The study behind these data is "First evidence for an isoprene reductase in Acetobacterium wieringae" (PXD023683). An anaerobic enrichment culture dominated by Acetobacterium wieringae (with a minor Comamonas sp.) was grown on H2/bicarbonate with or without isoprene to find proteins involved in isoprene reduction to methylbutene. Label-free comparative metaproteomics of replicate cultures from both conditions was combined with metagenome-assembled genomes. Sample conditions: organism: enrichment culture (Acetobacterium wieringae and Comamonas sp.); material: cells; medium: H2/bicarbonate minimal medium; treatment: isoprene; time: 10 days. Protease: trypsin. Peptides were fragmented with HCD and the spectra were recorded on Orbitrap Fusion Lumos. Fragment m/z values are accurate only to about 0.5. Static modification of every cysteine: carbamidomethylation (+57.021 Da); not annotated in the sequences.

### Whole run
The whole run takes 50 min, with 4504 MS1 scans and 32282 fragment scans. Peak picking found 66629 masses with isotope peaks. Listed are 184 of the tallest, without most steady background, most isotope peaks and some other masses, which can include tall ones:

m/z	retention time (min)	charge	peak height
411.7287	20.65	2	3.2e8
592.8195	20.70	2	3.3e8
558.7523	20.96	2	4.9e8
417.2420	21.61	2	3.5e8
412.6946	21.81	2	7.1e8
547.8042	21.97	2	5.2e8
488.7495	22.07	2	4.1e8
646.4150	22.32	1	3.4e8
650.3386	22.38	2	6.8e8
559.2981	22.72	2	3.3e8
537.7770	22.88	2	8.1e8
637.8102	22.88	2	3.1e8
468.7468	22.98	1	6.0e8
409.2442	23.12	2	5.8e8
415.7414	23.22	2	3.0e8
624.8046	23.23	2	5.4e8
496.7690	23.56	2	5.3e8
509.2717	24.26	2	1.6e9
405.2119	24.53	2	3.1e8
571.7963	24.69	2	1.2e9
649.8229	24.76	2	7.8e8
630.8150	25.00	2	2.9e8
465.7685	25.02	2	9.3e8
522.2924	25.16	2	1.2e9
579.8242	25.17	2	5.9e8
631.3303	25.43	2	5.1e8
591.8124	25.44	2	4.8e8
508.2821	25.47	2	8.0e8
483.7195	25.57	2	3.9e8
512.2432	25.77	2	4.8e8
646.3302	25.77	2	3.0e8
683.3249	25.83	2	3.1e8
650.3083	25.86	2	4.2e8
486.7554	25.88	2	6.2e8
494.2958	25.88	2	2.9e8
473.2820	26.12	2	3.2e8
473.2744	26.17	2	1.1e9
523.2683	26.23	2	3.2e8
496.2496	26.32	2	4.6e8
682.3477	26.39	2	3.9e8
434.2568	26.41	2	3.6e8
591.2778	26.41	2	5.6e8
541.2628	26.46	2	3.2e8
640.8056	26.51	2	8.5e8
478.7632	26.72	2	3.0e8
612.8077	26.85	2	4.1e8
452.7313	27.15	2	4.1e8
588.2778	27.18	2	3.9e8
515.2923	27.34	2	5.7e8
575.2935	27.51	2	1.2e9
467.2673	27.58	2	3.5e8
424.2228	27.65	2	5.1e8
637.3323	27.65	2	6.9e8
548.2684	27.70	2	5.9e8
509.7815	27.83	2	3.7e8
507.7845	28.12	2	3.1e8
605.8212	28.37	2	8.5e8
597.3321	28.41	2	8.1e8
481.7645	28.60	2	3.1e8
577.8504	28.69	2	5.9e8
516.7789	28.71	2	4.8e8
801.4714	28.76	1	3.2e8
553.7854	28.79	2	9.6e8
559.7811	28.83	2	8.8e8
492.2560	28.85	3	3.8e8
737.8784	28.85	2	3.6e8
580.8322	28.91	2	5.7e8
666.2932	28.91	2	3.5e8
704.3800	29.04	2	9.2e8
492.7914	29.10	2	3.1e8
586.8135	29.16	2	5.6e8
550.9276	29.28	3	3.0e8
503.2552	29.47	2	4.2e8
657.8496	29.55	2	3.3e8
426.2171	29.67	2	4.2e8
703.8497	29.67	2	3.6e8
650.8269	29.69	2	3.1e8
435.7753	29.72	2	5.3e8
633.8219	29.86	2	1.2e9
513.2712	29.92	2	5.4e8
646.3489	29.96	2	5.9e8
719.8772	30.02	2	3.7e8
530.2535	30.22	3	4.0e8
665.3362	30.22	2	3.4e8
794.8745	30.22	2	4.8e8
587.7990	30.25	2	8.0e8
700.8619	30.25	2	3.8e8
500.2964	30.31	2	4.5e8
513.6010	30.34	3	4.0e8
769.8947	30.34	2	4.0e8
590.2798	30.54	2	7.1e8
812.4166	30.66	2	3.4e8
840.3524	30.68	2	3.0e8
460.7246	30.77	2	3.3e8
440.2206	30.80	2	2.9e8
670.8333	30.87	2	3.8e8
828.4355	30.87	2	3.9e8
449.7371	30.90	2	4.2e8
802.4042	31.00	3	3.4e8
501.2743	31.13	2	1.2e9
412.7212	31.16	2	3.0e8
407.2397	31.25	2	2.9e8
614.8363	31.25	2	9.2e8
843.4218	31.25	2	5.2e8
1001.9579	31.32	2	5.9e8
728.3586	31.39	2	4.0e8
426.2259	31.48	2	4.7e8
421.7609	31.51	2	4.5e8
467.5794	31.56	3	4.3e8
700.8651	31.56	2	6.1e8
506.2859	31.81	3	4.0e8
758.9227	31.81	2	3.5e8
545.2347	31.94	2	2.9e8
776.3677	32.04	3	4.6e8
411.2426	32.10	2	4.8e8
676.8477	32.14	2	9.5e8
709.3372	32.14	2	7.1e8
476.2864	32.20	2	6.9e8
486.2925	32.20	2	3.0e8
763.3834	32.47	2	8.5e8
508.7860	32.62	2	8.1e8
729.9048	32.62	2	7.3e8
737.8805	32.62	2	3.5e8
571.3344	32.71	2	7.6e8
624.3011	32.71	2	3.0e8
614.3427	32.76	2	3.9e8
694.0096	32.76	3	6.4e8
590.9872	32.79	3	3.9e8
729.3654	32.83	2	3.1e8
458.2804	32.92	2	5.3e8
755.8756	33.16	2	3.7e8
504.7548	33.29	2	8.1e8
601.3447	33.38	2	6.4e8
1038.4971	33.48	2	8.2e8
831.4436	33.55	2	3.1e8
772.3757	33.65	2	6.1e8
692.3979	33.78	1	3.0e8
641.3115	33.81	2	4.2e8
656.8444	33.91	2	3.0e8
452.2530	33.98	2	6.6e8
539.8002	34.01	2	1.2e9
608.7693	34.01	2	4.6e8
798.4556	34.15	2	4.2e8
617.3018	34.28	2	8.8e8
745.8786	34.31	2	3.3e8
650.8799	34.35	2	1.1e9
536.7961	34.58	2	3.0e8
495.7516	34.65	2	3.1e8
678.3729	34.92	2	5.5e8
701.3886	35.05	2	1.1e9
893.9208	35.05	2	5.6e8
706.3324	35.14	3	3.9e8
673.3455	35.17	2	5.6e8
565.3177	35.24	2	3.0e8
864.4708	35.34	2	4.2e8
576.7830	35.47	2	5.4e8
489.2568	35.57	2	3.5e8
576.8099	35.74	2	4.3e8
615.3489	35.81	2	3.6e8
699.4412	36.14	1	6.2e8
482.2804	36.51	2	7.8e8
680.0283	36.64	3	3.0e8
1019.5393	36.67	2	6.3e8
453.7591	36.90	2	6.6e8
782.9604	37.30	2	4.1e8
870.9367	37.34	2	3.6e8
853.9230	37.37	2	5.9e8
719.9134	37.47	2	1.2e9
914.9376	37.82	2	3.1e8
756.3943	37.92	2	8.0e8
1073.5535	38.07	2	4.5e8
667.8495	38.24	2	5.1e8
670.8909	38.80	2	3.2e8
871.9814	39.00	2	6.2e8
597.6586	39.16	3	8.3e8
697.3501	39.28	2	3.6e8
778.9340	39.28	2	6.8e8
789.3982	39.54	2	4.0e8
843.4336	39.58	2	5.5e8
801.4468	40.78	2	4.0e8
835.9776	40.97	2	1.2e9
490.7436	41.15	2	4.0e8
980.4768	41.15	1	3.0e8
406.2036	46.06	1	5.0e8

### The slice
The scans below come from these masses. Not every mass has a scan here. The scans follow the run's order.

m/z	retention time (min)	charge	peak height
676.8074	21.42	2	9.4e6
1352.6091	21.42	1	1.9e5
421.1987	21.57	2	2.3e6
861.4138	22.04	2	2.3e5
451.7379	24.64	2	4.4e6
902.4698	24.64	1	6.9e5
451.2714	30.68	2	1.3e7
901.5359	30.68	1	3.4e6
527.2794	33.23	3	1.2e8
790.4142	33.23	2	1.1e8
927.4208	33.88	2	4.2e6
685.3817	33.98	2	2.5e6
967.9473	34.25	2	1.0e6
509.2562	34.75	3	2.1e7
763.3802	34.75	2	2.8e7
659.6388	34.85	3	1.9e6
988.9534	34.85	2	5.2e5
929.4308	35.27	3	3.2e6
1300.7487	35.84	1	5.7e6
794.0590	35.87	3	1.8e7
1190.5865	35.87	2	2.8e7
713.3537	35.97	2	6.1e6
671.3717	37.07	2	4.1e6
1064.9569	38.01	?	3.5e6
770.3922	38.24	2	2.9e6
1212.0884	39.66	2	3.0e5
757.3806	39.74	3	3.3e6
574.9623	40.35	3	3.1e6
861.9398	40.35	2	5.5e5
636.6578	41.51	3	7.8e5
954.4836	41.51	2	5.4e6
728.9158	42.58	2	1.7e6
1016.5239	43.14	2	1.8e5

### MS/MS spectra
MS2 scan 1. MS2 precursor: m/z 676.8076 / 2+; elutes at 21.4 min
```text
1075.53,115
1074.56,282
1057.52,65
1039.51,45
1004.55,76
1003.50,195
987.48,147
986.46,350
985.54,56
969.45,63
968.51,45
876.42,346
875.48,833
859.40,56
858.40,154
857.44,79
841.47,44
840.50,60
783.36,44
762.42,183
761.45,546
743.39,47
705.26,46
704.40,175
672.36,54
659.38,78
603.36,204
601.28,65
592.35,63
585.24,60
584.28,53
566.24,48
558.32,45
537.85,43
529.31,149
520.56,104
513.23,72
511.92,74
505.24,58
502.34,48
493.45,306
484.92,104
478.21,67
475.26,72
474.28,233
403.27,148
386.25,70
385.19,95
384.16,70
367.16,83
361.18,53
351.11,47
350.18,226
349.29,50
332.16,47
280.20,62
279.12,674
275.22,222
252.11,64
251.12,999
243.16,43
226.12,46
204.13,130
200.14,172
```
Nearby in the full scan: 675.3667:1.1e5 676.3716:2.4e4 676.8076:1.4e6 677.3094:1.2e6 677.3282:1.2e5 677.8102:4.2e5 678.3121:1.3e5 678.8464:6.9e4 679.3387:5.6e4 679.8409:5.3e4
Proposed peptide: DYAQNGTEAQAGK
Conf.: confident
Also possible: none in contention
Peak identities: 204.13 -> y2 | 251.12 -> a2 | 275.22 -> y3 | 279.12 -> b2 | 332.16 -> b3-H2O | 350.18 -> b3 | 351.11 -> b3 M+1 | 385.19 -> y4-H2O | 403.27 -> y4 | 474.28 -> y5 | 475.26 -> y5 M+1 | 478.21 -> b4 | 493.45 -> y10-H2O++ | 502.34 -> y10++ | 537.85 -> y11++ | 592.35 -> b5 | 603.36 -> y6 | 704.40 -> y7 | 705.26 -> y7 M+1 | 743.39 -> y8-H2O | 761.45 -> y8 | 762.42 -> y8 M+1 | 857.44 -> y9-H2O | 858.40 -> y9-NH3 | 859.40 -> y9-NH3 M+1 | 875.48 -> y9 | 876.42 -> y9 M+1 | 985.54 -> y10-H2O | 986.46 -> y10-NH3 | 987.48 -> y10-NH3 M+1 | 1003.50 -> y10 | 1004.55 -> y10 M+1 | 1057.52 -> y11-NH3 | 1074.56 -> y11 | 1075.53 -> y11 M+1

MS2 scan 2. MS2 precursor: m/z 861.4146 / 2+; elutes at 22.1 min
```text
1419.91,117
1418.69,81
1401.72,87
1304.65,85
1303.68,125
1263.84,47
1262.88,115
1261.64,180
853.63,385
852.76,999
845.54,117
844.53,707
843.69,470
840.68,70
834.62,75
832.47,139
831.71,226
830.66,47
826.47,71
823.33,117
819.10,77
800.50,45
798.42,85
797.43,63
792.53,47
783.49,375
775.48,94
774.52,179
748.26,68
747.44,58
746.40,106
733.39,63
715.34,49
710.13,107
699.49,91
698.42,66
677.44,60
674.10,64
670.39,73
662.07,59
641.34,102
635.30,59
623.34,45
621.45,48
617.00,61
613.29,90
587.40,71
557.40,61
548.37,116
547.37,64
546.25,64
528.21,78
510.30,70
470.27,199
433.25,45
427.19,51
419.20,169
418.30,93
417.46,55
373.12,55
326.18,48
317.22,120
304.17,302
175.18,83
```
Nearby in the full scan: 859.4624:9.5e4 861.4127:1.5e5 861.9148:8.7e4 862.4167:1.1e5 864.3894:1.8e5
Proposed peptide: YLRDENQEVRN[Deamidated]ER
Conf.: leaning
Also possible: YLRDEN[Deamidated]QEVRNER, doubtful
Peak identities (top candidate): 175.18 -> y1 | 304.17 -> y2 | 419.20 -> y3 | 433.25 -> b3 | 548.37 -> b4 | 557.40 -> y4-H2O | 677.44 -> b5 | 710.13 -> b11++ | 774.52 -> b12++ or b6-NH3 | 852.76 -> precursor-H2O++ | 1303.68 -> b10 | 1304.65 -> b10 M+1 | 1401.72 -> b11-NH3 | 1418.69 -> b11

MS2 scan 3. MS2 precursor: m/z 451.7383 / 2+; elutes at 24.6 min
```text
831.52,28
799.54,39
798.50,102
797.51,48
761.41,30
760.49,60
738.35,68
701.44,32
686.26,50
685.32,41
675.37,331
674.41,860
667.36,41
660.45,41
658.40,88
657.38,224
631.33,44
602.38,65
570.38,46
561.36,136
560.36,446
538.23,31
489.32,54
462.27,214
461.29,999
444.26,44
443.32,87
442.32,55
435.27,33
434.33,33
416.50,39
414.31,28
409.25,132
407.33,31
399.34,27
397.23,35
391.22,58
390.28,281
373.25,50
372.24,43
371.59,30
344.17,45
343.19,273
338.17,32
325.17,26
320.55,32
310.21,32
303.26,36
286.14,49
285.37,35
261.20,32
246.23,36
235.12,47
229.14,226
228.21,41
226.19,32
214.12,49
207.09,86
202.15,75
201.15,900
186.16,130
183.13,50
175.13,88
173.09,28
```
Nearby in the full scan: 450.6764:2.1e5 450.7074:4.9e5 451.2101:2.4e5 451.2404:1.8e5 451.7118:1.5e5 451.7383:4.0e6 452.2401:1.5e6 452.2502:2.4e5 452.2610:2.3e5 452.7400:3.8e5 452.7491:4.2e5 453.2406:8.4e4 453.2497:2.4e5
Proposed peptide: DLNVASQR
Conf.: confident
Also possible: none in contention
Peak identities: 175.13 -> y1 | 201.15 -> a2 | 229.14 -> b2 | 286.14 -> y2-NH3 | 303.26 -> y2 | 325.17 -> b3-H2O | 343.19 -> b3 | 372.24 -> y3-H2O | 373.25 -> y3-NH3 | 390.28 -> y3 | 391.22 -> y3 M+1 | 414.31 -> a4 | 442.32 -> b4 | 461.29 -> y4 | 462.27 -> y4 M+1 | 560.36 -> y5 | 561.36 -> y5 M+1 | 657.38 -> y6-NH3 | 658.40 -> y6-NH3 M+1 | 674.41 -> y6 | 675.37 -> y6 M+1

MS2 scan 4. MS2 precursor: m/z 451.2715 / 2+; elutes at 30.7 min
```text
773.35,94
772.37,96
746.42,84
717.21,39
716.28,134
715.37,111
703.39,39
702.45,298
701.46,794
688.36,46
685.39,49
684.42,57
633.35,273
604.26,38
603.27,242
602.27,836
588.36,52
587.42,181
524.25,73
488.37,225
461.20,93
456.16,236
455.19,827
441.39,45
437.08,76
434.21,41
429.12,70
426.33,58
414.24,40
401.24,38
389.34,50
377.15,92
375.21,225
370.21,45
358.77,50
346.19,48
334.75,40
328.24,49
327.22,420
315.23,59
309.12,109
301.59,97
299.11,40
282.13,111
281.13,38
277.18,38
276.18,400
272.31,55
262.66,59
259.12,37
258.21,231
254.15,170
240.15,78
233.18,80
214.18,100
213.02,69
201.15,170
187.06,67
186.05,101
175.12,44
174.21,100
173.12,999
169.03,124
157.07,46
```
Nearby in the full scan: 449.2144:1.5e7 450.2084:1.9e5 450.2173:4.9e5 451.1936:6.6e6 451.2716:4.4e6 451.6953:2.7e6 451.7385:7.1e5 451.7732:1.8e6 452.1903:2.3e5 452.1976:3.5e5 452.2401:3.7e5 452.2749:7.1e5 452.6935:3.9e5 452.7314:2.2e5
Proposed peptide: SLNVLVEK
Conf.: fairly confident
Also possible: none in contention
Peak identities: 173.12 -> a2 | 201.15 -> b2 | 258.21 -> y2-H2O | 276.18 -> y2 | 315.23 -> b3 | 375.21 -> y3 | 414.24 -> b4 | 488.37 -> y4 | 587.42 -> y5 | 588.36 -> y5 M+1 | 684.42 -> y6-NH3 | 701.46 -> y6 | 702.45 -> y6 M+1

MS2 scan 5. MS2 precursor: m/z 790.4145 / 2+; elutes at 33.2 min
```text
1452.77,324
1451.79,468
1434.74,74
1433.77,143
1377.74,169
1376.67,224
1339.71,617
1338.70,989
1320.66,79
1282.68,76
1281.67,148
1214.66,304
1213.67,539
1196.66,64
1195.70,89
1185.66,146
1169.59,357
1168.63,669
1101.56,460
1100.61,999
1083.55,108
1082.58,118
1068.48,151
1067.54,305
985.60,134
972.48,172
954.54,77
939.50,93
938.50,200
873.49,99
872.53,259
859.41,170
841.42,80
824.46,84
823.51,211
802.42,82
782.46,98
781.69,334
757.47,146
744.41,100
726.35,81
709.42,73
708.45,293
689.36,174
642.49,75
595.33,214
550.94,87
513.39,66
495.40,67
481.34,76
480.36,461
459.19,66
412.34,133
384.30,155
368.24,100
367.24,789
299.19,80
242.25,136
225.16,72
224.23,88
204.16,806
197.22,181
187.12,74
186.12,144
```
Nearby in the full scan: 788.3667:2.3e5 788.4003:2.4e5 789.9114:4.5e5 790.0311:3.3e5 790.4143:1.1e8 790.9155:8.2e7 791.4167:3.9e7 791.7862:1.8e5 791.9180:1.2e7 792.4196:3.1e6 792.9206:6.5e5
Proposed peptide: KLGLTEDDLDLYGK
Conf.: confident
Also possible: none in contention
Peak identities: 186.12 -> y2-H2O | 204.16 -> y2 | 224.23 -> b2-H2O | 242.25 -> b2 | 299.19 -> b3 | 367.24 -> y3 | 368.24 -> y3 M+1 | 384.30 -> a4 | 412.34 -> b4 | 480.36 -> y4 | 481.34 -> y4 M+1 | 495.40 -> b5-H2O | 513.39 -> b5 | 550.94 -> b10++ | 595.33 -> y5 | 642.49 -> b6 | 708.45 -> y6 | 709.42 -> y6 M+1 | 726.35 -> y13++ | 757.47 -> b7 | 781.69 -> precursor-H2O++ | 823.51 -> y7 | 824.46 -> y7 M+1 | 872.53 -> b8 | 873.49 -> b8 M+1 | 938.50 -> y8 | 939.50 -> y8 M+1 | 985.60 -> b9 | 1067.54 -> y9 | 1068.48 -> y9 M+1 | 1082.58 -> b10-H2O | 1100.61 -> b10 | 1101.56 -> b10 M+1 | 1168.63 -> y10 | 1169.59 -> y10 M+1 | 1185.66 -> a11 | 1195.70 -> b11-H2O | 1213.67 -> b11 | 1214.66 -> b11 M+1 | 1281.67 -> y11 | 1282.68 -> y11 M+1 | 1320.66 -> y12-H2O | 1338.70 -> y12 | 1339.71 -> y12 M+1 | 1376.67 -> b12 | 1377.74 -> b12 M+1 | 1433.77 -> b13 | 1451.79 -> y13 | 1452.77 -> y13 M+1

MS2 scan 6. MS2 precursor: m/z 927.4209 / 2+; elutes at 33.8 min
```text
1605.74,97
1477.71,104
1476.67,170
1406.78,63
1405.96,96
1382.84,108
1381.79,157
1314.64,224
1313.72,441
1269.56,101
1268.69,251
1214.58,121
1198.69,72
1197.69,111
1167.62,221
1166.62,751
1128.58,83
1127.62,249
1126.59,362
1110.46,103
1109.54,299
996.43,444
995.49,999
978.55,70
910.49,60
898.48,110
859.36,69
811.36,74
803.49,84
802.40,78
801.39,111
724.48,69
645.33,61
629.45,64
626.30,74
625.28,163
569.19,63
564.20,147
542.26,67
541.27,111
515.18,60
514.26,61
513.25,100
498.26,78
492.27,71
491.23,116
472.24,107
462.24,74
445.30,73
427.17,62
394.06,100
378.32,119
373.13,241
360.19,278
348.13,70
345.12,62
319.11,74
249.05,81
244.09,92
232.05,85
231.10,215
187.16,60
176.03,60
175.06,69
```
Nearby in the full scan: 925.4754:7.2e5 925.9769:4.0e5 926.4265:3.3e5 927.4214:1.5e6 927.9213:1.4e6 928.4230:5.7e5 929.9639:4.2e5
Proposed peptide: FTEYFGNPSSVYTEGR
Conf.: confident
Also possible: none in contention
Peak identities: 175.06 -> y1 | 231.10 -> b2-H2O | 249.05 -> b2 | 360.19 -> b3-H2O | 378.32 -> b3 | 445.30 -> y4-NH3 | 462.24 -> y4 | 498.26 -> y9++ | 513.25 -> a4 | 541.27 -> b4 | 625.28 -> y5 | 626.30 -> y5 M+1 | 724.48 -> y6 | 803.49 -> y14++ | 811.36 -> y7 | 859.36 -> b7 | 898.48 -> y8 | 978.55 -> y9-NH3 | 995.49 -> y9 | 996.43 -> y9 M+1 | 1109.54 -> y10 | 1110.46 -> y10 M+1 | 1166.62 -> y11 | 1167.62 -> y11 M+1 | 1313.72 -> y12 | 1314.64 -> y12 M+1 | 1476.67 -> y13 | 1477.71 -> y13 M+1 | 1605.74 -> y14

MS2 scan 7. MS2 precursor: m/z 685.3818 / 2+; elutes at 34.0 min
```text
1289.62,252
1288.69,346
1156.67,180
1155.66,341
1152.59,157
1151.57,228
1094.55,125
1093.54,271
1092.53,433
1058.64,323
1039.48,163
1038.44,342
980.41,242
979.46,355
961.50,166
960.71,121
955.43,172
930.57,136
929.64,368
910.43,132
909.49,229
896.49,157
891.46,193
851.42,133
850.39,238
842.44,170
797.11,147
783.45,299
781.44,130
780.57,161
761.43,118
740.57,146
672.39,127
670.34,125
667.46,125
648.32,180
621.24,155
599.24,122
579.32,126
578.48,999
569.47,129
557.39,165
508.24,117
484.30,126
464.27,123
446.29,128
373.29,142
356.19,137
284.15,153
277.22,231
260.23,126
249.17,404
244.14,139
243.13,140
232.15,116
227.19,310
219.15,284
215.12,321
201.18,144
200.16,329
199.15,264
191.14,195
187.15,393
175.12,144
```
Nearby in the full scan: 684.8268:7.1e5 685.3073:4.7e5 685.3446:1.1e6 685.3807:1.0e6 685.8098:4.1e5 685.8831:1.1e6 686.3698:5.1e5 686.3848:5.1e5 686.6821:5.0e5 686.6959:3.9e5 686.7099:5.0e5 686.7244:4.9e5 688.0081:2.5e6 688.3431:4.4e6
Proposed peptide: LTPEEQDALLLK
Conf.: confident
Also possible: none in contention
Peak identities: 187.15 -> a2 | 215.12 -> b2 | 243.13 -> y2-NH3 | 260.23 -> y2 | 284.15 -> a3 | 373.29 -> y3 | 557.39 -> y5 | 578.48 -> y10++ | 672.39 -> y6 | 783.45 -> y7-NH3 | 929.64 -> y8 | 930.57 -> y8 M+1 | 979.46 -> b9-H2O | 980.41 -> b9-H2O M+1 | 1058.64 -> y9 | 1092.53 -> b10-H2O | 1155.66 -> y10 | 1156.67 -> y10 M+1

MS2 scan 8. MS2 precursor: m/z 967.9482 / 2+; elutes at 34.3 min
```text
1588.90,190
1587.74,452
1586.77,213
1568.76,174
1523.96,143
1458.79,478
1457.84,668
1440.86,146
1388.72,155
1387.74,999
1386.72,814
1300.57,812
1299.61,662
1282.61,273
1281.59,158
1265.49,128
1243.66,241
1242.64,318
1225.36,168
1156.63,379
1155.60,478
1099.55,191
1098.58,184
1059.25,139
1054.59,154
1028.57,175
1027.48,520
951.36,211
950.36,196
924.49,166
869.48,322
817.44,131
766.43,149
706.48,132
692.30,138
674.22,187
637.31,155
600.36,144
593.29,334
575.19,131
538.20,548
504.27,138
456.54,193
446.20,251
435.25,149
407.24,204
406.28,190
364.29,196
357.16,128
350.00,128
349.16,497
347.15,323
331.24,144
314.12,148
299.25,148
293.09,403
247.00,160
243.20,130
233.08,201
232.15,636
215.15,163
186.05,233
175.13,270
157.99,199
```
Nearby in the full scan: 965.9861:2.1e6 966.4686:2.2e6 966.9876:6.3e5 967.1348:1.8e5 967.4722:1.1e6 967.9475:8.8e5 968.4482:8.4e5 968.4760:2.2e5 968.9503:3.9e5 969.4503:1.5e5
Proposed peptide: NAYEASGSGAGTYLFVDGR
Conf.: confident
Also possible: none in contention
Peak identities: 157.99 -> a2 or y1-NH3 | 175.13 -> y1 | 186.05 -> b2 | 215.15 -> y2-NH3 | 232.15 -> y2 | 331.24 -> b3-H2O | 347.15 -> y3 | 349.16 -> b3 | 446.20 -> y4 | 593.29 -> y5 | 706.48 -> y6 | 869.48 -> y7 | 1027.48 -> y9 | 1028.57 -> y9 M+1 | 1098.58 -> y10 | 1155.60 -> y11 | 1156.63 -> y11 M+1 | 1242.64 -> y12 | 1243.66 -> y12 M+1 | 1281.59 -> y13-H2O | 1282.61 -> y13-NH3 | 1299.61 -> y13 | 1386.72 -> y14 | 1457.84 -> y15 | 1458.79 -> y15 M+1 | 1568.76 -> y16-H2O | 1586.77 -> y16

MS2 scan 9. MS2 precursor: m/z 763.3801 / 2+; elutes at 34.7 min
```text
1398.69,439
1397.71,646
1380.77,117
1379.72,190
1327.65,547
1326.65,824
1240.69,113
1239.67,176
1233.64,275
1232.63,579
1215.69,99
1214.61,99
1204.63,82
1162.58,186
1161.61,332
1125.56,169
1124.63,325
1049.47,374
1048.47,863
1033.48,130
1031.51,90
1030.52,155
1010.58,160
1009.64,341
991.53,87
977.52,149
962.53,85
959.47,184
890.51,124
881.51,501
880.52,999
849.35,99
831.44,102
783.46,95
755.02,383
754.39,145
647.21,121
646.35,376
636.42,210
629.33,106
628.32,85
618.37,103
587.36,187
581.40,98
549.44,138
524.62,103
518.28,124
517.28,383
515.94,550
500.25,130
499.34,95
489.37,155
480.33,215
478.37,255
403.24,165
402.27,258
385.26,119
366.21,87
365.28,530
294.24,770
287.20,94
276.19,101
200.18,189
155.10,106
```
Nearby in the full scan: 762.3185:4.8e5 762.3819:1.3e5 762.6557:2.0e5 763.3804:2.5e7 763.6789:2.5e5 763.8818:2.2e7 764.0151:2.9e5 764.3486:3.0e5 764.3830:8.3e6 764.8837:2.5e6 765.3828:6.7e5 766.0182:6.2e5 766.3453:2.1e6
Proposed peptide: KASDDEPFSALAFK
Conf.: confident
Also possible: none in contention
Peak identities: 200.18 -> b2 | 276.19 -> y2-H2O | 287.20 -> b3 | 294.24 -> y2 | 365.28 -> y3 | 366.21 -> y3 M+1 | 385.26 -> b4-NH3 | 402.27 -> b4 | 478.37 -> y4 | 489.37 -> a5 or b9++ | 499.34 -> b5-H2O | 500.25 -> b5-NH3 | 517.28 -> b5 | 518.28 -> b5 M+1 | 549.44 -> y5 | 581.40 -> b11++ | 618.37 -> a6 or y6-H2O | 628.32 -> b6-H2O | 629.33 -> b6-NH3 | 636.42 -> y6 | 646.35 -> b6 | 647.21 -> b6 M+1 | 754.39 -> precursor-H2O++ | 783.46 -> y7 | 880.52 -> y8 | 881.51 -> y8 M+1 | 890.51 -> b8 | 959.47 -> b9-H2O | 977.52 -> b9 | 1009.64 -> y9 | 1010.58 -> y9 M+1 | 1030.52 -> b10-H2O | 1048.47 -> b10 | 1049.47 -> b10 M+1 | 1124.63 -> y10 | 1125.56 -> y10 M+1 | 1161.61 -> b11 | 1162.58 -> b11 M+1 | 1204.63 -> a12 | 1214.61 -> b12-H2O | 1215.69 -> b12-NH3 | 1232.63 -> b12 | 1233.64 -> b12 M+1 | 1239.67 -> y11 | 1240.69 -> y11 M+1 | 1326.65 -> y12 | 1327.65 -> y12 M+1 | 1379.72 -> b13 | 1380.77 -> b13 M+1 | 1397.71 -> y13 | 1398.69 -> y13 M+1

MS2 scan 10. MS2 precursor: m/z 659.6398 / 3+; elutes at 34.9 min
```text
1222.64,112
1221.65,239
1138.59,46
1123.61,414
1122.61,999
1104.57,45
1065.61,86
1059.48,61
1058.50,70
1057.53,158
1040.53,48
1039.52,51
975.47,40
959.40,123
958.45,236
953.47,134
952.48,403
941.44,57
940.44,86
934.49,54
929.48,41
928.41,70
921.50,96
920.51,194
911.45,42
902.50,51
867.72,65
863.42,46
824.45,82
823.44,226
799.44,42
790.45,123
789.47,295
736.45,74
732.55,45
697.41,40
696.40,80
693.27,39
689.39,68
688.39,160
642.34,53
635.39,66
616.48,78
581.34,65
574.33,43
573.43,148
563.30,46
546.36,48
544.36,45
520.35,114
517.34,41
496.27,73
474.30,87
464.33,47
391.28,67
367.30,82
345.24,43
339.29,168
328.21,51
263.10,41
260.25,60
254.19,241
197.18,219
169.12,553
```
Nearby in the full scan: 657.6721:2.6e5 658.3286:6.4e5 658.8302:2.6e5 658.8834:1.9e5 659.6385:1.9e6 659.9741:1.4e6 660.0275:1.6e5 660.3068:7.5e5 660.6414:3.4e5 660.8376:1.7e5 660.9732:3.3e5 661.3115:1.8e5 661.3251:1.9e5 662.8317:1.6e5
Proposed peptide: EHTNVDFDVMTDVEVAR
Conf.: confident
Also possible: none in contention
Peak identities: 328.21 -> y3-NH3 | 345.24 -> y3 | 464.33 -> b4-H2O | 474.30 -> y4 | 520.35 -> b9-H2O++ | 563.30 -> b5-H2O | 573.43 -> y5 | 574.33 -> y5 M+1 | 581.34 -> b5 | 688.39 -> y6 | 689.39 -> y6 M+1 | 696.40 -> b6 | 697.41 -> b6 M+1 | 789.47 -> y7 | 790.45 -> y7 M+1 | 920.51 -> y8 | 921.50 -> y8 M+1 | 940.44 -> b8-H2O | 958.45 -> b8 | 959.40 -> b8 M+1 | 1039.52 -> b9-H2O | 1057.53 -> b9 | 1058.50 -> b9 M+1

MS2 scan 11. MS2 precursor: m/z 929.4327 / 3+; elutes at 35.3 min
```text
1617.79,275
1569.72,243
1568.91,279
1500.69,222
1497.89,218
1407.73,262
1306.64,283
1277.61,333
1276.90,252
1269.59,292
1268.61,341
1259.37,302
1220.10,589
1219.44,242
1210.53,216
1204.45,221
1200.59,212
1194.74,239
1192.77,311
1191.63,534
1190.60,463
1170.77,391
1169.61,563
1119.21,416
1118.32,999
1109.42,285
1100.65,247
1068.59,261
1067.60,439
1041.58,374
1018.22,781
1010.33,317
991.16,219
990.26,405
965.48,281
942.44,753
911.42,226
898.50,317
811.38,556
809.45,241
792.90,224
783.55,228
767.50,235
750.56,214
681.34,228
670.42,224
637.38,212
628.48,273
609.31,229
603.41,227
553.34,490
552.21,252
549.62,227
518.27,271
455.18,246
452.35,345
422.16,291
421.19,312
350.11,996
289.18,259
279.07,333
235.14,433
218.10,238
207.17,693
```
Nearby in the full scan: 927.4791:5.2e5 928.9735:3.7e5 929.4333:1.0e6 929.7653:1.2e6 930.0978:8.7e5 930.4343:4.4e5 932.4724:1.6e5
Proposed peptide: AYDAMTVGTGNHAASAVQVMEETYAAK
Conf.: confident
Also possible: none in contention
Peak identities: 207.17 -> a2 | 218.10 -> y2 | 235.14 -> b2 | 289.18 -> y3 | 350.11 -> b3 | 421.19 -> b4 | 452.35 -> y4 | 552.21 -> b5 | 553.34 -> y5 | 670.42 -> y12++ | 809.45 -> b8 or b17++ | 811.38 -> y7 | 942.44 -> y8 | 1018.22 -> y20++ | 1041.58 -> y9 | 1067.60 -> y21++ | 1118.32 -> y22++ | 1169.61 -> y10 | 1170.77 -> y10 M+1 | 1200.59 -> b12-H2O | 1219.44 -> y24++ | 1268.61 -> y11 | 1269.59 -> y11 M+1 | 1276.90 -> y25++ | 1497.89 -> y14 | 1500.69 -> b16-H2O | 1568.91 -> y15 | 1569.72 -> y15 M+1 | 1617.79 -> b17

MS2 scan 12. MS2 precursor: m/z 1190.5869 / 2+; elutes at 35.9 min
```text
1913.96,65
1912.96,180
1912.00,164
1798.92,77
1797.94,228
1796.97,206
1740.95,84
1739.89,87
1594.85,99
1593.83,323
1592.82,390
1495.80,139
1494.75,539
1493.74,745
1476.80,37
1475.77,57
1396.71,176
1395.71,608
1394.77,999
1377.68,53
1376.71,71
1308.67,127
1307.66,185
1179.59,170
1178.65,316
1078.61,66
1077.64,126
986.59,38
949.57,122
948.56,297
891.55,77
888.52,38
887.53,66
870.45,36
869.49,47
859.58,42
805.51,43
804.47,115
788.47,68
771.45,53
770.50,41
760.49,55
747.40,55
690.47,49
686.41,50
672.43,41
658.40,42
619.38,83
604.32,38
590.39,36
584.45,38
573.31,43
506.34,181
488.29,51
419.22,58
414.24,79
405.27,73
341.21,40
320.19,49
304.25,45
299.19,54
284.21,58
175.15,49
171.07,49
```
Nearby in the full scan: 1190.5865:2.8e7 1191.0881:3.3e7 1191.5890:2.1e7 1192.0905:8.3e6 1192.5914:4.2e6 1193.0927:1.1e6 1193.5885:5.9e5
Proposed peptide: GILGQDGFVVSETEGSGGAITTER
Conf.: confident
Also possible: none in contention
Peak identities: 171.07 -> b2 | 175.15 -> y1 | 284.21 -> b3 | 304.25 -> y2 | 341.21 -> b4 | 405.27 -> y3 | 488.29 -> y4-H2O | 506.34 -> y4 | 584.45 -> b6 | 619.38 -> y5 | 672.43 -> y6-H2O | 690.47 -> y6 | 760.49 -> a8 | 770.50 -> b8-H2O | 771.45 -> b8-NH3 | 788.47 -> b8 | 804.47 -> y8 | 805.51 -> y8 M+1 | 859.58 -> a9 | 869.49 -> b9-H2O | 887.53 -> b9 | 888.52 -> b9 M+1 | 891.55 -> y9 | 948.56 -> y10 | 949.57 -> y10 M+1 | 986.59 -> b10 | 1077.64 -> y11 | 1078.61 -> y11 M+1 | 1178.65 -> y12 | 1179.59 -> y12 M+1 | 1307.66 -> y13 | 1308.67 -> y13 M+1 | 1376.71 -> y14-H2O | 1394.77 -> y14 | 1395.71 -> y14 M+1 | 1475.77 -> y15-H2O | 1493.74 -> y15 | 1494.75 -> y15 M+1 | 1592.82 -> y16 | 1593.83 -> y16 M+1 | 1739.89 -> y17 | 1740.95 -> y17 M+1 | 1796.97 -> y18 | 1797.94 -> y18 M+1 | 1912.00 -> y19 | 1912.96 -> y19 M+1

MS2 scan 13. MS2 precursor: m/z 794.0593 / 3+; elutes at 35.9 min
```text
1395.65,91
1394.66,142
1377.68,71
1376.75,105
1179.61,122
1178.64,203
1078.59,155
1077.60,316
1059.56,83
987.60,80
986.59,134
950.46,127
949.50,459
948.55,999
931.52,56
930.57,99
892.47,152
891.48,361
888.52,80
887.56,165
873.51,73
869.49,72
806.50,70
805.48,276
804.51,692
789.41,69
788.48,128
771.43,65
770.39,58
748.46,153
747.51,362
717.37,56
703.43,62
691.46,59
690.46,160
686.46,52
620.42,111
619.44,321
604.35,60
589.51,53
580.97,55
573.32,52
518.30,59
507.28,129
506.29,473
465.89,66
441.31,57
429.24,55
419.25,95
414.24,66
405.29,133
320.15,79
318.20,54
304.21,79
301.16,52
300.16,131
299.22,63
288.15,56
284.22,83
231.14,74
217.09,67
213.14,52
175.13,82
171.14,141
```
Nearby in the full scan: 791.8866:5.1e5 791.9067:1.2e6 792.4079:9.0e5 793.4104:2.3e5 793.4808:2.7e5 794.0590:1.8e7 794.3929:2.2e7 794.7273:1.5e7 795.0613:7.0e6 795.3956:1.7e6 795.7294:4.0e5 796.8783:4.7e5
The same neutral mass as scan 12, in a different charge state and at about the same time. Shared peaks include scan 12's y5, y6, y8, y9, y10, y11, y12 and y14.
Proposed peptide: GILGQDGFVVSETEGSGGAITTER
Conf.: confident
Also possible: none in contention
Peak identities: 171.14 -> b2 | 175.13 -> y1 | 284.22 -> b3 | 304.21 -> y2 | 405.29 -> y3 | 441.31 -> a5 | 506.29 -> y4 | 507.28 -> y4 M+1 | 580.97 -> y12-H2O++ | 619.44 -> y5 | 620.42 -> y5 M+1 | 690.46 -> y6 | 691.46 -> y6 M+1 | 747.51 -> y7 | 748.46 -> y7 M+1 | 770.39 -> b8-H2O | 771.43 -> b8-NH3 | 788.48 -> b8 | 789.41 -> b8 M+1 | 804.51 -> y8 | 805.48 -> y8 M+1 | 869.49 -> b9-H2O | 873.51 -> y9-H2O | 887.56 -> b9 | 888.52 -> b9 M+1 | 891.48 -> y9 | 892.47 -> y9 M+1 | 930.57 -> y10-H2O | 948.55 -> y10 | 949.50 -> y10 M+1 | 986.59 -> b10 | 987.60 -> b10 M+1 | 1059.56 -> y11-H2O | 1077.60 -> y11 | 1078.59 -> y11 M+1 | 1178.64 -> y12 | 1179.61 -> y12 M+1 | 1376.75 -> y14-H2O | 1394.66 -> y14 | 1395.65 -> y14 M+1

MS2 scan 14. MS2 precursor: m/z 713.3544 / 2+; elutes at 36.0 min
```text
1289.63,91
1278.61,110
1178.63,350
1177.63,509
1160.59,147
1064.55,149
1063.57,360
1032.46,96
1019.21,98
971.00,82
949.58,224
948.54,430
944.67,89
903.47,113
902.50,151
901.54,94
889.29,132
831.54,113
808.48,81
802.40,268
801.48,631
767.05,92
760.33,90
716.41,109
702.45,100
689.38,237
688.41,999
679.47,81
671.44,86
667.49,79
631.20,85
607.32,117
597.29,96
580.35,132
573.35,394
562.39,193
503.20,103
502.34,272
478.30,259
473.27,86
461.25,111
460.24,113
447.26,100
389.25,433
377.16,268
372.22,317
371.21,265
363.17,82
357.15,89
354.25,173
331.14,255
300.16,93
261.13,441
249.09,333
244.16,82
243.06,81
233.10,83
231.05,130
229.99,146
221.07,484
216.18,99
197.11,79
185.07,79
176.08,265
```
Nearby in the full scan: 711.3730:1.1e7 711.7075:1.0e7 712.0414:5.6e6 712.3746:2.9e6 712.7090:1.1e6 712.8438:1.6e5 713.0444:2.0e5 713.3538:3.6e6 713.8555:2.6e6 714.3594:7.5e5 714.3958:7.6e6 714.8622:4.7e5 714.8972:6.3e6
Proposed peptide: FTNDFIDAIQNK
Conf.: confident
Also possible: none in contention
Peak identities: 221.07 -> a2 | 244.16 -> y2-NH3 | 249.09 -> b2 | 261.13 -> y2 | 363.17 -> b3 | 371.21 -> y3-H2O | 372.22 -> y3-NH3 | 389.25 -> y3 | 460.24 -> b4-H2O | 478.30 -> b4 | 502.34 -> y4 | 503.20 -> y4 M+1 | 573.35 -> y5 | 597.29 -> a5 | 607.32 -> b5-H2O | 688.41 -> y6 | 689.38 -> y6 M+1 | 801.48 -> y7 | 802.40 -> y7 M+1 | 948.54 -> y8 | 949.58 -> y8 M+1 | 1063.57 -> y9 | 1064.55 -> y9 M+1 | 1160.59 -> y10-NH3 | 1177.63 -> y10 | 1178.63 -> y10 M+1 | 1278.61 -> y11

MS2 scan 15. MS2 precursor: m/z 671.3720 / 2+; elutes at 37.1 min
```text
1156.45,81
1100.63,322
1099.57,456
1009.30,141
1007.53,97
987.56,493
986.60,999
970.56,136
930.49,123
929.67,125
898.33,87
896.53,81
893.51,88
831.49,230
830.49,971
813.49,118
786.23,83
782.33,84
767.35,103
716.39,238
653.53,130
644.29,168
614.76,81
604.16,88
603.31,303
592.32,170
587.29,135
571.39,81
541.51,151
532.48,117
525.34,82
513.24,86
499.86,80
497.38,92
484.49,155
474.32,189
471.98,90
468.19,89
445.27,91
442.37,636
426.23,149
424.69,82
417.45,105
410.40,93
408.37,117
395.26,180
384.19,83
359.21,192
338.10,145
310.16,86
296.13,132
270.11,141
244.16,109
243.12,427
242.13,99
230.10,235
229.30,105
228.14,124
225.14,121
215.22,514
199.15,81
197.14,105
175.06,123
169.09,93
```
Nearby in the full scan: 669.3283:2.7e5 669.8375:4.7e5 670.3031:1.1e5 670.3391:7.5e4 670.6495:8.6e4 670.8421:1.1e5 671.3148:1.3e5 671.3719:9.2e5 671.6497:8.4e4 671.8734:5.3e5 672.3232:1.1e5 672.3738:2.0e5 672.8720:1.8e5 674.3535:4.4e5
Proposed peptide: EIIGVNIEDAIR
Conf.: confident
Also possible: none in contention
Peak identities: 175.06 -> y1 | 215.22 -> a2 | 225.14 -> b2-H2O | 243.12 -> b2 | 270.11 -> y2-H2O | 359.21 -> y3 | 395.26 -> b4-H2O | 474.32 -> y4 | 603.31 -> y5 | 604.16 -> y5 M+1 | 716.39 -> y6 | 830.49 -> y7 | 831.49 -> y7 M+1 | 986.60 -> y9 | 987.56 -> y9 M+1 | 1099.57 -> y10 | 1100.63 -> y10 M+1

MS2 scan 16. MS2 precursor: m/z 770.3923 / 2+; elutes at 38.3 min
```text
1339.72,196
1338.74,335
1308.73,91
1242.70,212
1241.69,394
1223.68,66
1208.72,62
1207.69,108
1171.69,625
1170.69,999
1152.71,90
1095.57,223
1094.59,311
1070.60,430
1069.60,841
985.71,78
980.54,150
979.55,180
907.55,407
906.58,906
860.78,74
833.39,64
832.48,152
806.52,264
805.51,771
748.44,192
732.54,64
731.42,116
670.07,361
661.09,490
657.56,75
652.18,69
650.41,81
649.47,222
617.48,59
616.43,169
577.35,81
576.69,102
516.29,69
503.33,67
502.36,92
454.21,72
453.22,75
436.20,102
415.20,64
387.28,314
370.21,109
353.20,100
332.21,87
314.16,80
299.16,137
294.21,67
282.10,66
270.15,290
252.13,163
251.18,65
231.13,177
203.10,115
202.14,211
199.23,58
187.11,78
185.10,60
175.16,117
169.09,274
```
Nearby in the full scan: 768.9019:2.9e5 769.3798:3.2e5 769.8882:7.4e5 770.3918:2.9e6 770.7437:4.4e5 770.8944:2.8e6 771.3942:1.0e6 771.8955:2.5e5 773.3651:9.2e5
Proposed peptide: SNPATYTGVFDLVR
Conf.: confident
Also possible: none in contention
Peak identities: 175.16 -> y1 | 185.10 -> b2-NH3 | 202.14 -> b2 | 282.10 -> b3-NH3 | 299.16 -> b3 | 353.20 -> b4-NH3 | 370.21 -> b4 | 387.28 -> y3 | 453.22 -> b5-H2O | 502.36 -> y4 | 616.43 -> b6-H2O | 617.48 -> b6-H2O M+1 | 649.47 -> y5 | 650.41 -> y5 M+1 | 670.07 -> y12++ | 731.42 -> y6-NH3 | 732.54 -> y6-NH3 M+1 | 748.44 -> y6 | 805.51 -> y7 | 806.52 -> y7 M+1 | 906.58 -> y8 | 907.55 -> y8 M+1 | 1069.60 -> y9 | 1070.60 -> y9 M+1 | 1152.71 -> y10-H2O | 1170.69 -> y10 | 1171.69 -> y10 M+1 | 1223.68 -> y11-H2O | 1241.69 -> y11 | 1242.70 -> y11 M+1 | 1338.74 -> y12 | 1339.72 -> y12 M+1

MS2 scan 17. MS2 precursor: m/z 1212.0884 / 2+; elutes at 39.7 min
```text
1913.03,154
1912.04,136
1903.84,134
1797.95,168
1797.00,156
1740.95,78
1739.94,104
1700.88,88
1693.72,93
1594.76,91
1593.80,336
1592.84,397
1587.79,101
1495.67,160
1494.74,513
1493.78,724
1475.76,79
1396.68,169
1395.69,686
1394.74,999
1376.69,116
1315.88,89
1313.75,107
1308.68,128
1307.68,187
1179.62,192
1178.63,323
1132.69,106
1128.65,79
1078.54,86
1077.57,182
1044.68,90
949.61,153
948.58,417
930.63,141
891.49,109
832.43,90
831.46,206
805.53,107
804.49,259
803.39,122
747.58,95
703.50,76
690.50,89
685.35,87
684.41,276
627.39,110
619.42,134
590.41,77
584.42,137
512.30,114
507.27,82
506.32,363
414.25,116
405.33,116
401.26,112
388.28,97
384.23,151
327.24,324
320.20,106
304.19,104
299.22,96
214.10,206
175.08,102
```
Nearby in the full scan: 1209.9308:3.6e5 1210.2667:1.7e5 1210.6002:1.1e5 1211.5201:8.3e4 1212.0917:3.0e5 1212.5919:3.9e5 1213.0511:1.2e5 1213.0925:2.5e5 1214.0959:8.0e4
Against scan 12, the neutral mass is about 43.00 Da heavier. Shared peaks include that scan's y12, y13, y14, y15, y16, y17, y18 and y19. Moved by the same mass: that scan's b2 to 214.10, b3 to 327.24, b4 to 384.23, b6 to 627.39, b8 to 831.46.
Proposed peptide: [Carbamyl]-GILGQDGFVVSETEGSGGAITTER
Conf.: fairly confident
Also possible: none in contention
Peak identities: 175.08 -> y1 | 214.10 -> b2 | 299.22 -> a3 | 304.19 -> y2 | 327.24 -> b3 | 384.23 -> b4 | 388.28 -> y3-NH3 | 405.33 -> y3 | 506.32 -> y4 | 507.27 -> y4 M+1 | 512.30 -> b5 | 619.42 -> y5 | 627.39 -> b6 | 684.41 -> b7 | 685.35 -> b7 M+1 | 690.50 -> y6 | 747.58 -> y7 or y15++ | 803.39 -> a8 | 804.49 -> y8 | 805.53 -> y8 M+1 | 831.46 -> b8 | 832.43 -> b8 M+1 | 891.49 -> y9 | 930.63 -> b9 | 948.58 -> y10 | 949.61 -> y10 M+1 | 1077.57 -> y11 | 1078.54 -> y11 M+1 | 1178.63 -> y12 | 1179.62 -> y12 M+1 | 1307.68 -> y13 | 1308.68 -> y13 M+1 | 1376.69 -> y14-H2O | 1394.74 -> y14 | 1395.69 -> y14 M+1 | 1493.78 -> y15 | 1494.74 -> y15 M+1 | 1592.84 -> y16 | 1593.80 -> y16 M+1 | 1739.94 -> y17 | 1740.95 -> y17 M+1 | 1797.00 -> y18 | 1797.95 -> y18 M+1 | 1912.04 -> y19 | 1913.03 -> y19 M+1

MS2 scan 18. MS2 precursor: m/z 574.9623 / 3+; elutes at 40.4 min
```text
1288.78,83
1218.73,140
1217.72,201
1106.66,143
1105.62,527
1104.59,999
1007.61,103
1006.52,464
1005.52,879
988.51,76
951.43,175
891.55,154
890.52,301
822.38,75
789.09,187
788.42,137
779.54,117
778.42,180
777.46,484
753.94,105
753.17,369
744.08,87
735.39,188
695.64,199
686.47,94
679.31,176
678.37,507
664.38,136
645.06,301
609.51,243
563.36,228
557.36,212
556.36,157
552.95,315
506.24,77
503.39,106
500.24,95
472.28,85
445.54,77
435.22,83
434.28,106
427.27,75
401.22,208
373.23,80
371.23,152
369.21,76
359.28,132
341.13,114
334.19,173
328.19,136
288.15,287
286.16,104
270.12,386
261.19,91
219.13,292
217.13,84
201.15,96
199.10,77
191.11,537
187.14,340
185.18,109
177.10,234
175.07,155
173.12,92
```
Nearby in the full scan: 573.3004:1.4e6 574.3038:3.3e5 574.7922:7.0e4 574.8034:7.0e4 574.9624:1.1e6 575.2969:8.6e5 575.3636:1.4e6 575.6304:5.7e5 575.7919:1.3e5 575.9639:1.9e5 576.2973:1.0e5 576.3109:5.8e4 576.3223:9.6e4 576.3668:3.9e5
Proposed peptide: FADTAIVDLVDEMKR
Conf.: confident
Also possible: none in contention
Peak identities: 175.07 -> y1 | 191.11 -> a2 | 201.15 -> b2-H2O | 219.13 -> b2 | 334.19 -> b3 | 369.21 -> y9+++ | 434.28 -> y3 | 445.54 -> y7++ | 503.39 -> y8++ | 506.24 -> b5 | 552.95 -> y9++ | 563.36 -> y4 | 609.51 -> y10++ | 645.06 -> y11++ | 678.37 -> y5 | 679.31 -> y5 M+1 | 686.47 -> y12-H2O++ | 695.64 -> y12++ | 744.08 -> y13-H2O++ | 753.17 -> y13++ | 777.46 -> y6 | 778.42 -> y6 M+1 | 788.42 -> y14++ | 890.52 -> y7 | 891.55 -> y7 M+1 | 988.51 -> y8-NH3 | 1005.52 -> y8 | 1006.52 -> y8 M+1 | 1104.59 -> y9 | 1105.62 -> y9 M+1 | 1217.72 -> y10 | 1218.73 -> y10 M+1 | 1288.78 -> y11

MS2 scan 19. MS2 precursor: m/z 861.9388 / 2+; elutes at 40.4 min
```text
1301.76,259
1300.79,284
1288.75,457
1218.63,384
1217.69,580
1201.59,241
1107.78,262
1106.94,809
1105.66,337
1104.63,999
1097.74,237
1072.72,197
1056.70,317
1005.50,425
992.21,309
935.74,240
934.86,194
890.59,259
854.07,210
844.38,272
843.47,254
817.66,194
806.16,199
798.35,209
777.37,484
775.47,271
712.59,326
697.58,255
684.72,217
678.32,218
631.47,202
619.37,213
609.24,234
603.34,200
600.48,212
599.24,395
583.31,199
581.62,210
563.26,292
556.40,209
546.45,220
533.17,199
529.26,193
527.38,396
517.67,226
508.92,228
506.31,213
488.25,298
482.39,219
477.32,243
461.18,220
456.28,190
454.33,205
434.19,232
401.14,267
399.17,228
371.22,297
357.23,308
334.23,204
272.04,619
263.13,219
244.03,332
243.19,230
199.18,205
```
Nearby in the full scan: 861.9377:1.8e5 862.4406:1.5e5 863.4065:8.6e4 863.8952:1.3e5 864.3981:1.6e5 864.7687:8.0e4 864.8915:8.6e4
Same neutral mass as scan 18, at another charge and at about the same time. Shared peaks include that scan's y4, y5, y6, y7, y8, y9, y10 and y11.
Proposed peptide: FADTAIVDLVDEMKR
Conf.: confident
Also possible: none in contention
Peak identities: 334.23 -> b3 | 434.19 -> y3 | 488.25 -> b5-H2O | 506.31 -> b5 | 563.26 -> y4 | 619.37 -> b6 | 678.32 -> y5 | 777.37 -> y6 | 890.59 -> y7 | 1005.50 -> y8 | 1104.63 -> y9 | 1105.66 -> y9 M+1 | 1217.69 -> y10 | 1218.63 -> y10 M+1 | 1288.75 -> y11

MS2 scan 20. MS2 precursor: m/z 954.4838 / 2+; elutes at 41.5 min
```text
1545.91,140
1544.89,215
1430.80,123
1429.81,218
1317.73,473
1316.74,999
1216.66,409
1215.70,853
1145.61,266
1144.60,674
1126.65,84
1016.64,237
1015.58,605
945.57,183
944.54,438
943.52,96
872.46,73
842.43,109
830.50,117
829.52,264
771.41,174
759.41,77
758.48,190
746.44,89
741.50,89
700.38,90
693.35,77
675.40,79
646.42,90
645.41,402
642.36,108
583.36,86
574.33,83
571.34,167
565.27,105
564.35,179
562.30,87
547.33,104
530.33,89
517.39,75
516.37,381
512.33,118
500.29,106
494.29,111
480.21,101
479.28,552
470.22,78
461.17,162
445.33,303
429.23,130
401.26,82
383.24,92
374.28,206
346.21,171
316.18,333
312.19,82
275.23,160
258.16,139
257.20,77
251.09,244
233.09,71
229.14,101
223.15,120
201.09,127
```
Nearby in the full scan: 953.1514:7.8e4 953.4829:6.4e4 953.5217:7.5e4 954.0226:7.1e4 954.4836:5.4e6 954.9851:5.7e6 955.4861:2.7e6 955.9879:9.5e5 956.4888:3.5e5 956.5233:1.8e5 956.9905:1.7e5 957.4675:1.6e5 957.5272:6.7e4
Proposed peptide: YSLDLTAEADAIEAAVQK
Conf.: confident
Also possible: none in contention
Peak identities: 223.15 -> a2 | 233.09 -> b2-H2O | 251.09 -> b2 | 257.20 -> y2-H2O | 258.16 -> y2-NH3 | 275.23 -> y2 | 346.21 -> b3-H2O | 374.28 -> y3 | 445.33 -> y4 | 461.17 -> b4-H2O | 479.28 -> b4 | 480.21 -> b4 M+1 | 516.37 -> y5 | 517.39 -> y5 M+1 | 564.35 -> a5 | 574.33 -> b5-H2O | 645.41 -> y6 | 646.42 -> y6 M+1 | 675.40 -> b6-H2O | 693.35 -> b6 | 741.50 -> y7-NH3 | 746.44 -> b7-H2O | 758.48 -> y7 | 759.41 -> y7 M+1 | 829.52 -> y8 | 830.50 -> y8 M+1 | 944.54 -> y9 | 1015.58 -> y10 | 1016.64 -> y10 M+1 | 1126.65 -> y11-H2O | 1144.60 -> y11 | 1145.61 -> y11 M+1 | 1215.70 -> y12 | 1216.66 -> y12 M+1 | 1316.74 -> y13 | 1317.73 -> y13 M+1 | 1429.81 -> y14 | 1430.80 -> y14 M+1 | 1544.89 -> y15 | 1545.91 -> y15 M+1

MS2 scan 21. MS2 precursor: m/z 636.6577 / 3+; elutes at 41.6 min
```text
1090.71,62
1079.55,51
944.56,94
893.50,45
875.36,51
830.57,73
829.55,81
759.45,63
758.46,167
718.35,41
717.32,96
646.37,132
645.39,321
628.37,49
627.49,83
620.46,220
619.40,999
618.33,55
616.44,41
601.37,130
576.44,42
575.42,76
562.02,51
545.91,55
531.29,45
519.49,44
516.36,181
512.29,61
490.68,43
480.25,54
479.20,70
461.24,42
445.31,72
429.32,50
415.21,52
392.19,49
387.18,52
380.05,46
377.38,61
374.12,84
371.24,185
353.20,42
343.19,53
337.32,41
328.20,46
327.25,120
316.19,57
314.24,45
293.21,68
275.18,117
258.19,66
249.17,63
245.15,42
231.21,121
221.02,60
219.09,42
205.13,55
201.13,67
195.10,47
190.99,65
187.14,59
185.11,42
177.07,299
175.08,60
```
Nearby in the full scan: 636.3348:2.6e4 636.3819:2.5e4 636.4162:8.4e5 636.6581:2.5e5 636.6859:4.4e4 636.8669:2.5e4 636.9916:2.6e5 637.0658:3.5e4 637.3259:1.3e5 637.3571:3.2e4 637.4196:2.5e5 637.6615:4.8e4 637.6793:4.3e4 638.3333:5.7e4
The same neutral mass as scan 20, in a different charge state and at about the same time. Shared peaks include scan 20's y2, y3, y4, y5, y6, y7, y8 and y9.
Proposed peptide: YSLDLTAEADAIEAAVQK
Conf.: confident
Also possible: none in contention
Peak identities: 258.19 -> y2-NH3 | 275.18 -> y2 | 374.12 -> y3 | 445.31 -> y4 | 461.24 -> b4-H2O | 479.20 -> b4 | 516.36 -> y5 | 645.39 -> y6 | 646.37 -> y6 M+1 | 758.46 -> y7 | 759.45 -> y7 M+1 | 829.55 -> y8 | 893.50 -> b8 | 944.56 -> y9 | 1079.55 -> b10

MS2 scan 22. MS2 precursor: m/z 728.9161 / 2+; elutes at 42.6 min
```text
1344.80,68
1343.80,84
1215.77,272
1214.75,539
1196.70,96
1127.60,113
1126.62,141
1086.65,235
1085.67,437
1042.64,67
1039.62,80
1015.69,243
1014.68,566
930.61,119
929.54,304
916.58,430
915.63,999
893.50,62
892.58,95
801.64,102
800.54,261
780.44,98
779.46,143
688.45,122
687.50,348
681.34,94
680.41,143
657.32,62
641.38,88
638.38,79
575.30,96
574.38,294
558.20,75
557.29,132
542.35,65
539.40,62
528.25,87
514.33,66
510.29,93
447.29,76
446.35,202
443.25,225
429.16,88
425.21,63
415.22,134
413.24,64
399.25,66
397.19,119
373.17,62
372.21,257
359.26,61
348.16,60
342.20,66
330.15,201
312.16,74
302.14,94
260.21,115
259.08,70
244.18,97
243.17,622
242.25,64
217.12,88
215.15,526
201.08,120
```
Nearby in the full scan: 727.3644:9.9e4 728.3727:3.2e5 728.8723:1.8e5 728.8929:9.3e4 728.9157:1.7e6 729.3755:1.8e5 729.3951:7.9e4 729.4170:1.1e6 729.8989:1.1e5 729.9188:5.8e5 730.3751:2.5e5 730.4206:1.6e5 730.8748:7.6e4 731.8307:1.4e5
Proposed peptide: LEEAVDLIQSVLK
Conf.: confident
Also possible: none in contention
Peak identities: 215.15 -> a2 | 242.25 -> y2-H2O | 243.17 -> b2 | 260.21 -> y2 | 342.20 -> y3-NH3 | 359.26 -> y3 | 372.21 -> b3 | 373.17 -> b3 M+1 | 415.22 -> a4 | 425.21 -> b4-H2O | 443.25 -> b4 | 446.35 -> y4 | 447.29 -> y4 M+1 | 514.33 -> a5 | 542.35 -> b5 | 557.29 -> y5-NH3 | 574.38 -> y5 | 575.30 -> y5 M+1 | 657.32 -> b6 | 687.50 -> y6 | 688.45 -> y6 M+1 | 800.54 -> y7 | 801.64 -> y7 M+1 | 915.63 -> y8 | 916.58 -> y8 M+1 | 1014.68 -> y9 | 1015.69 -> y9 M+1 | 1085.67 -> y10 | 1086.65 -> y10 M+1 | 1196.70 -> y11-H2O | 1214.75 -> y11 | 1215.77 -> y11 M+1 | 1343.80 -> y12 | 1344.80 -> y12 M+1

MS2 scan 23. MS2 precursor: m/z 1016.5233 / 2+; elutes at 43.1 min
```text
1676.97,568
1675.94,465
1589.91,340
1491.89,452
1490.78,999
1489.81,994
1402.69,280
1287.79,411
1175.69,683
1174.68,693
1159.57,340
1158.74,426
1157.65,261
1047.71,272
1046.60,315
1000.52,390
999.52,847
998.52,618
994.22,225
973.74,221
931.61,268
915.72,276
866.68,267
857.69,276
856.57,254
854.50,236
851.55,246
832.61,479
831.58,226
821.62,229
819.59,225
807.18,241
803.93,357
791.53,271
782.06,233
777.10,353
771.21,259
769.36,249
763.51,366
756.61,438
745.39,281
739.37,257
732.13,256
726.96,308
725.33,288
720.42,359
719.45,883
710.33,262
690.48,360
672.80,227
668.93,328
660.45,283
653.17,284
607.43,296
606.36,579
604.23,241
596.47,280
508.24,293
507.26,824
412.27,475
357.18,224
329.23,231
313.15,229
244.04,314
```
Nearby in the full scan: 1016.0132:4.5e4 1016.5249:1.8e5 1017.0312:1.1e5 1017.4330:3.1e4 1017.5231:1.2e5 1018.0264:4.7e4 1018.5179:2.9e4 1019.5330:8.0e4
Proposed peptide: DAGLSVSDIQDVILVGGMSR
Conf.: confident
Also possible: none in contention
Peak identities: 244.04 -> b3 | 329.23 -> a4 | 357.18 -> b4 | 507.26 -> y5 | 508.24 -> y5 M+1 | 606.36 -> y6 | 607.43 -> y6 M+1 | 719.45 -> y7 | 720.42 -> y7 M+1 | 745.39 -> b8 | 832.61 -> y8 | 931.61 -> y9 | 1046.60 -> y10 | 1157.65 -> y11-NH3 | 1174.68 -> y11 | 1287.79 -> y12 | 1402.69 -> y13 | 1489.81 -> y14 | 1490.78 -> y14 M+1 | 1675.94 -> y16 | 1676.97 -> y16 M+1

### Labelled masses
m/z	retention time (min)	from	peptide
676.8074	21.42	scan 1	DYAQNGTEAQAGK
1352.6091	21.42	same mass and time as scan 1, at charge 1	DYAQNGTEAQAGK
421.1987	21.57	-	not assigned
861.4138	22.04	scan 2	YLRDENQEVRN[Deamidated]ER (site uncertain)
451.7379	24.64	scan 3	DLNVASQR
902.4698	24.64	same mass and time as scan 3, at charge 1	DLNVASQR
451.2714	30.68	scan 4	SLNVLVEK
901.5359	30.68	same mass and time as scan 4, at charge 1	SLNVLVEK
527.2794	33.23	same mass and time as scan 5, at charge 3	KLGLTEDDLDLYGK
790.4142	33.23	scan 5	KLGLTEDDLDLYGK
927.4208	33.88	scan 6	FTEYFGNPSSVYTEGR
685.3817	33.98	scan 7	LTPEEQDALLLK
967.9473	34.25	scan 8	NAYEASGSGAGTYLFVDGR
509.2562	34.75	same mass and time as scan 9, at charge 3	KASDDEPFSALAFK
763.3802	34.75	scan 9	KASDDEPFSALAFK
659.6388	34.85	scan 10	EHTNVDFDVMTDVEVAR
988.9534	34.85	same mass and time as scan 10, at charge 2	EHTNVDFDVMTDVEVAR
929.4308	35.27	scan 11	AYDAMTVGTGNHAASAVQVMEETYAAK
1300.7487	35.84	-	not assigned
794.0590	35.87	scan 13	GILGQDGFVVSETEGSGGAITTER
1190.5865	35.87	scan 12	GILGQDGFVVSETEGSGGAITTER
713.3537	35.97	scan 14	FTNDFIDAIQNK
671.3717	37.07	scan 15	EIIGVNIEDAIR
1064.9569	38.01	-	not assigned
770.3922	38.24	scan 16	SNPATYTGVFDLVR
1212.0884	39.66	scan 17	[Carbamyl]-GILGQDGFVVSETEGSGGAITTER
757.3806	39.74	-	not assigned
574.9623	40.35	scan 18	FADTAIVDLVDEMKR
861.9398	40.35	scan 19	FADTAIVDLVDEMKR
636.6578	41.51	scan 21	YSLDLTAEADAIEAAVQK
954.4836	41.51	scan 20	YSLDLTAEADAIEAAVQK
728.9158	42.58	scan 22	LEEAVDLIQSVLK
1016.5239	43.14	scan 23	DAGLSVSDIQDVILVGGMSR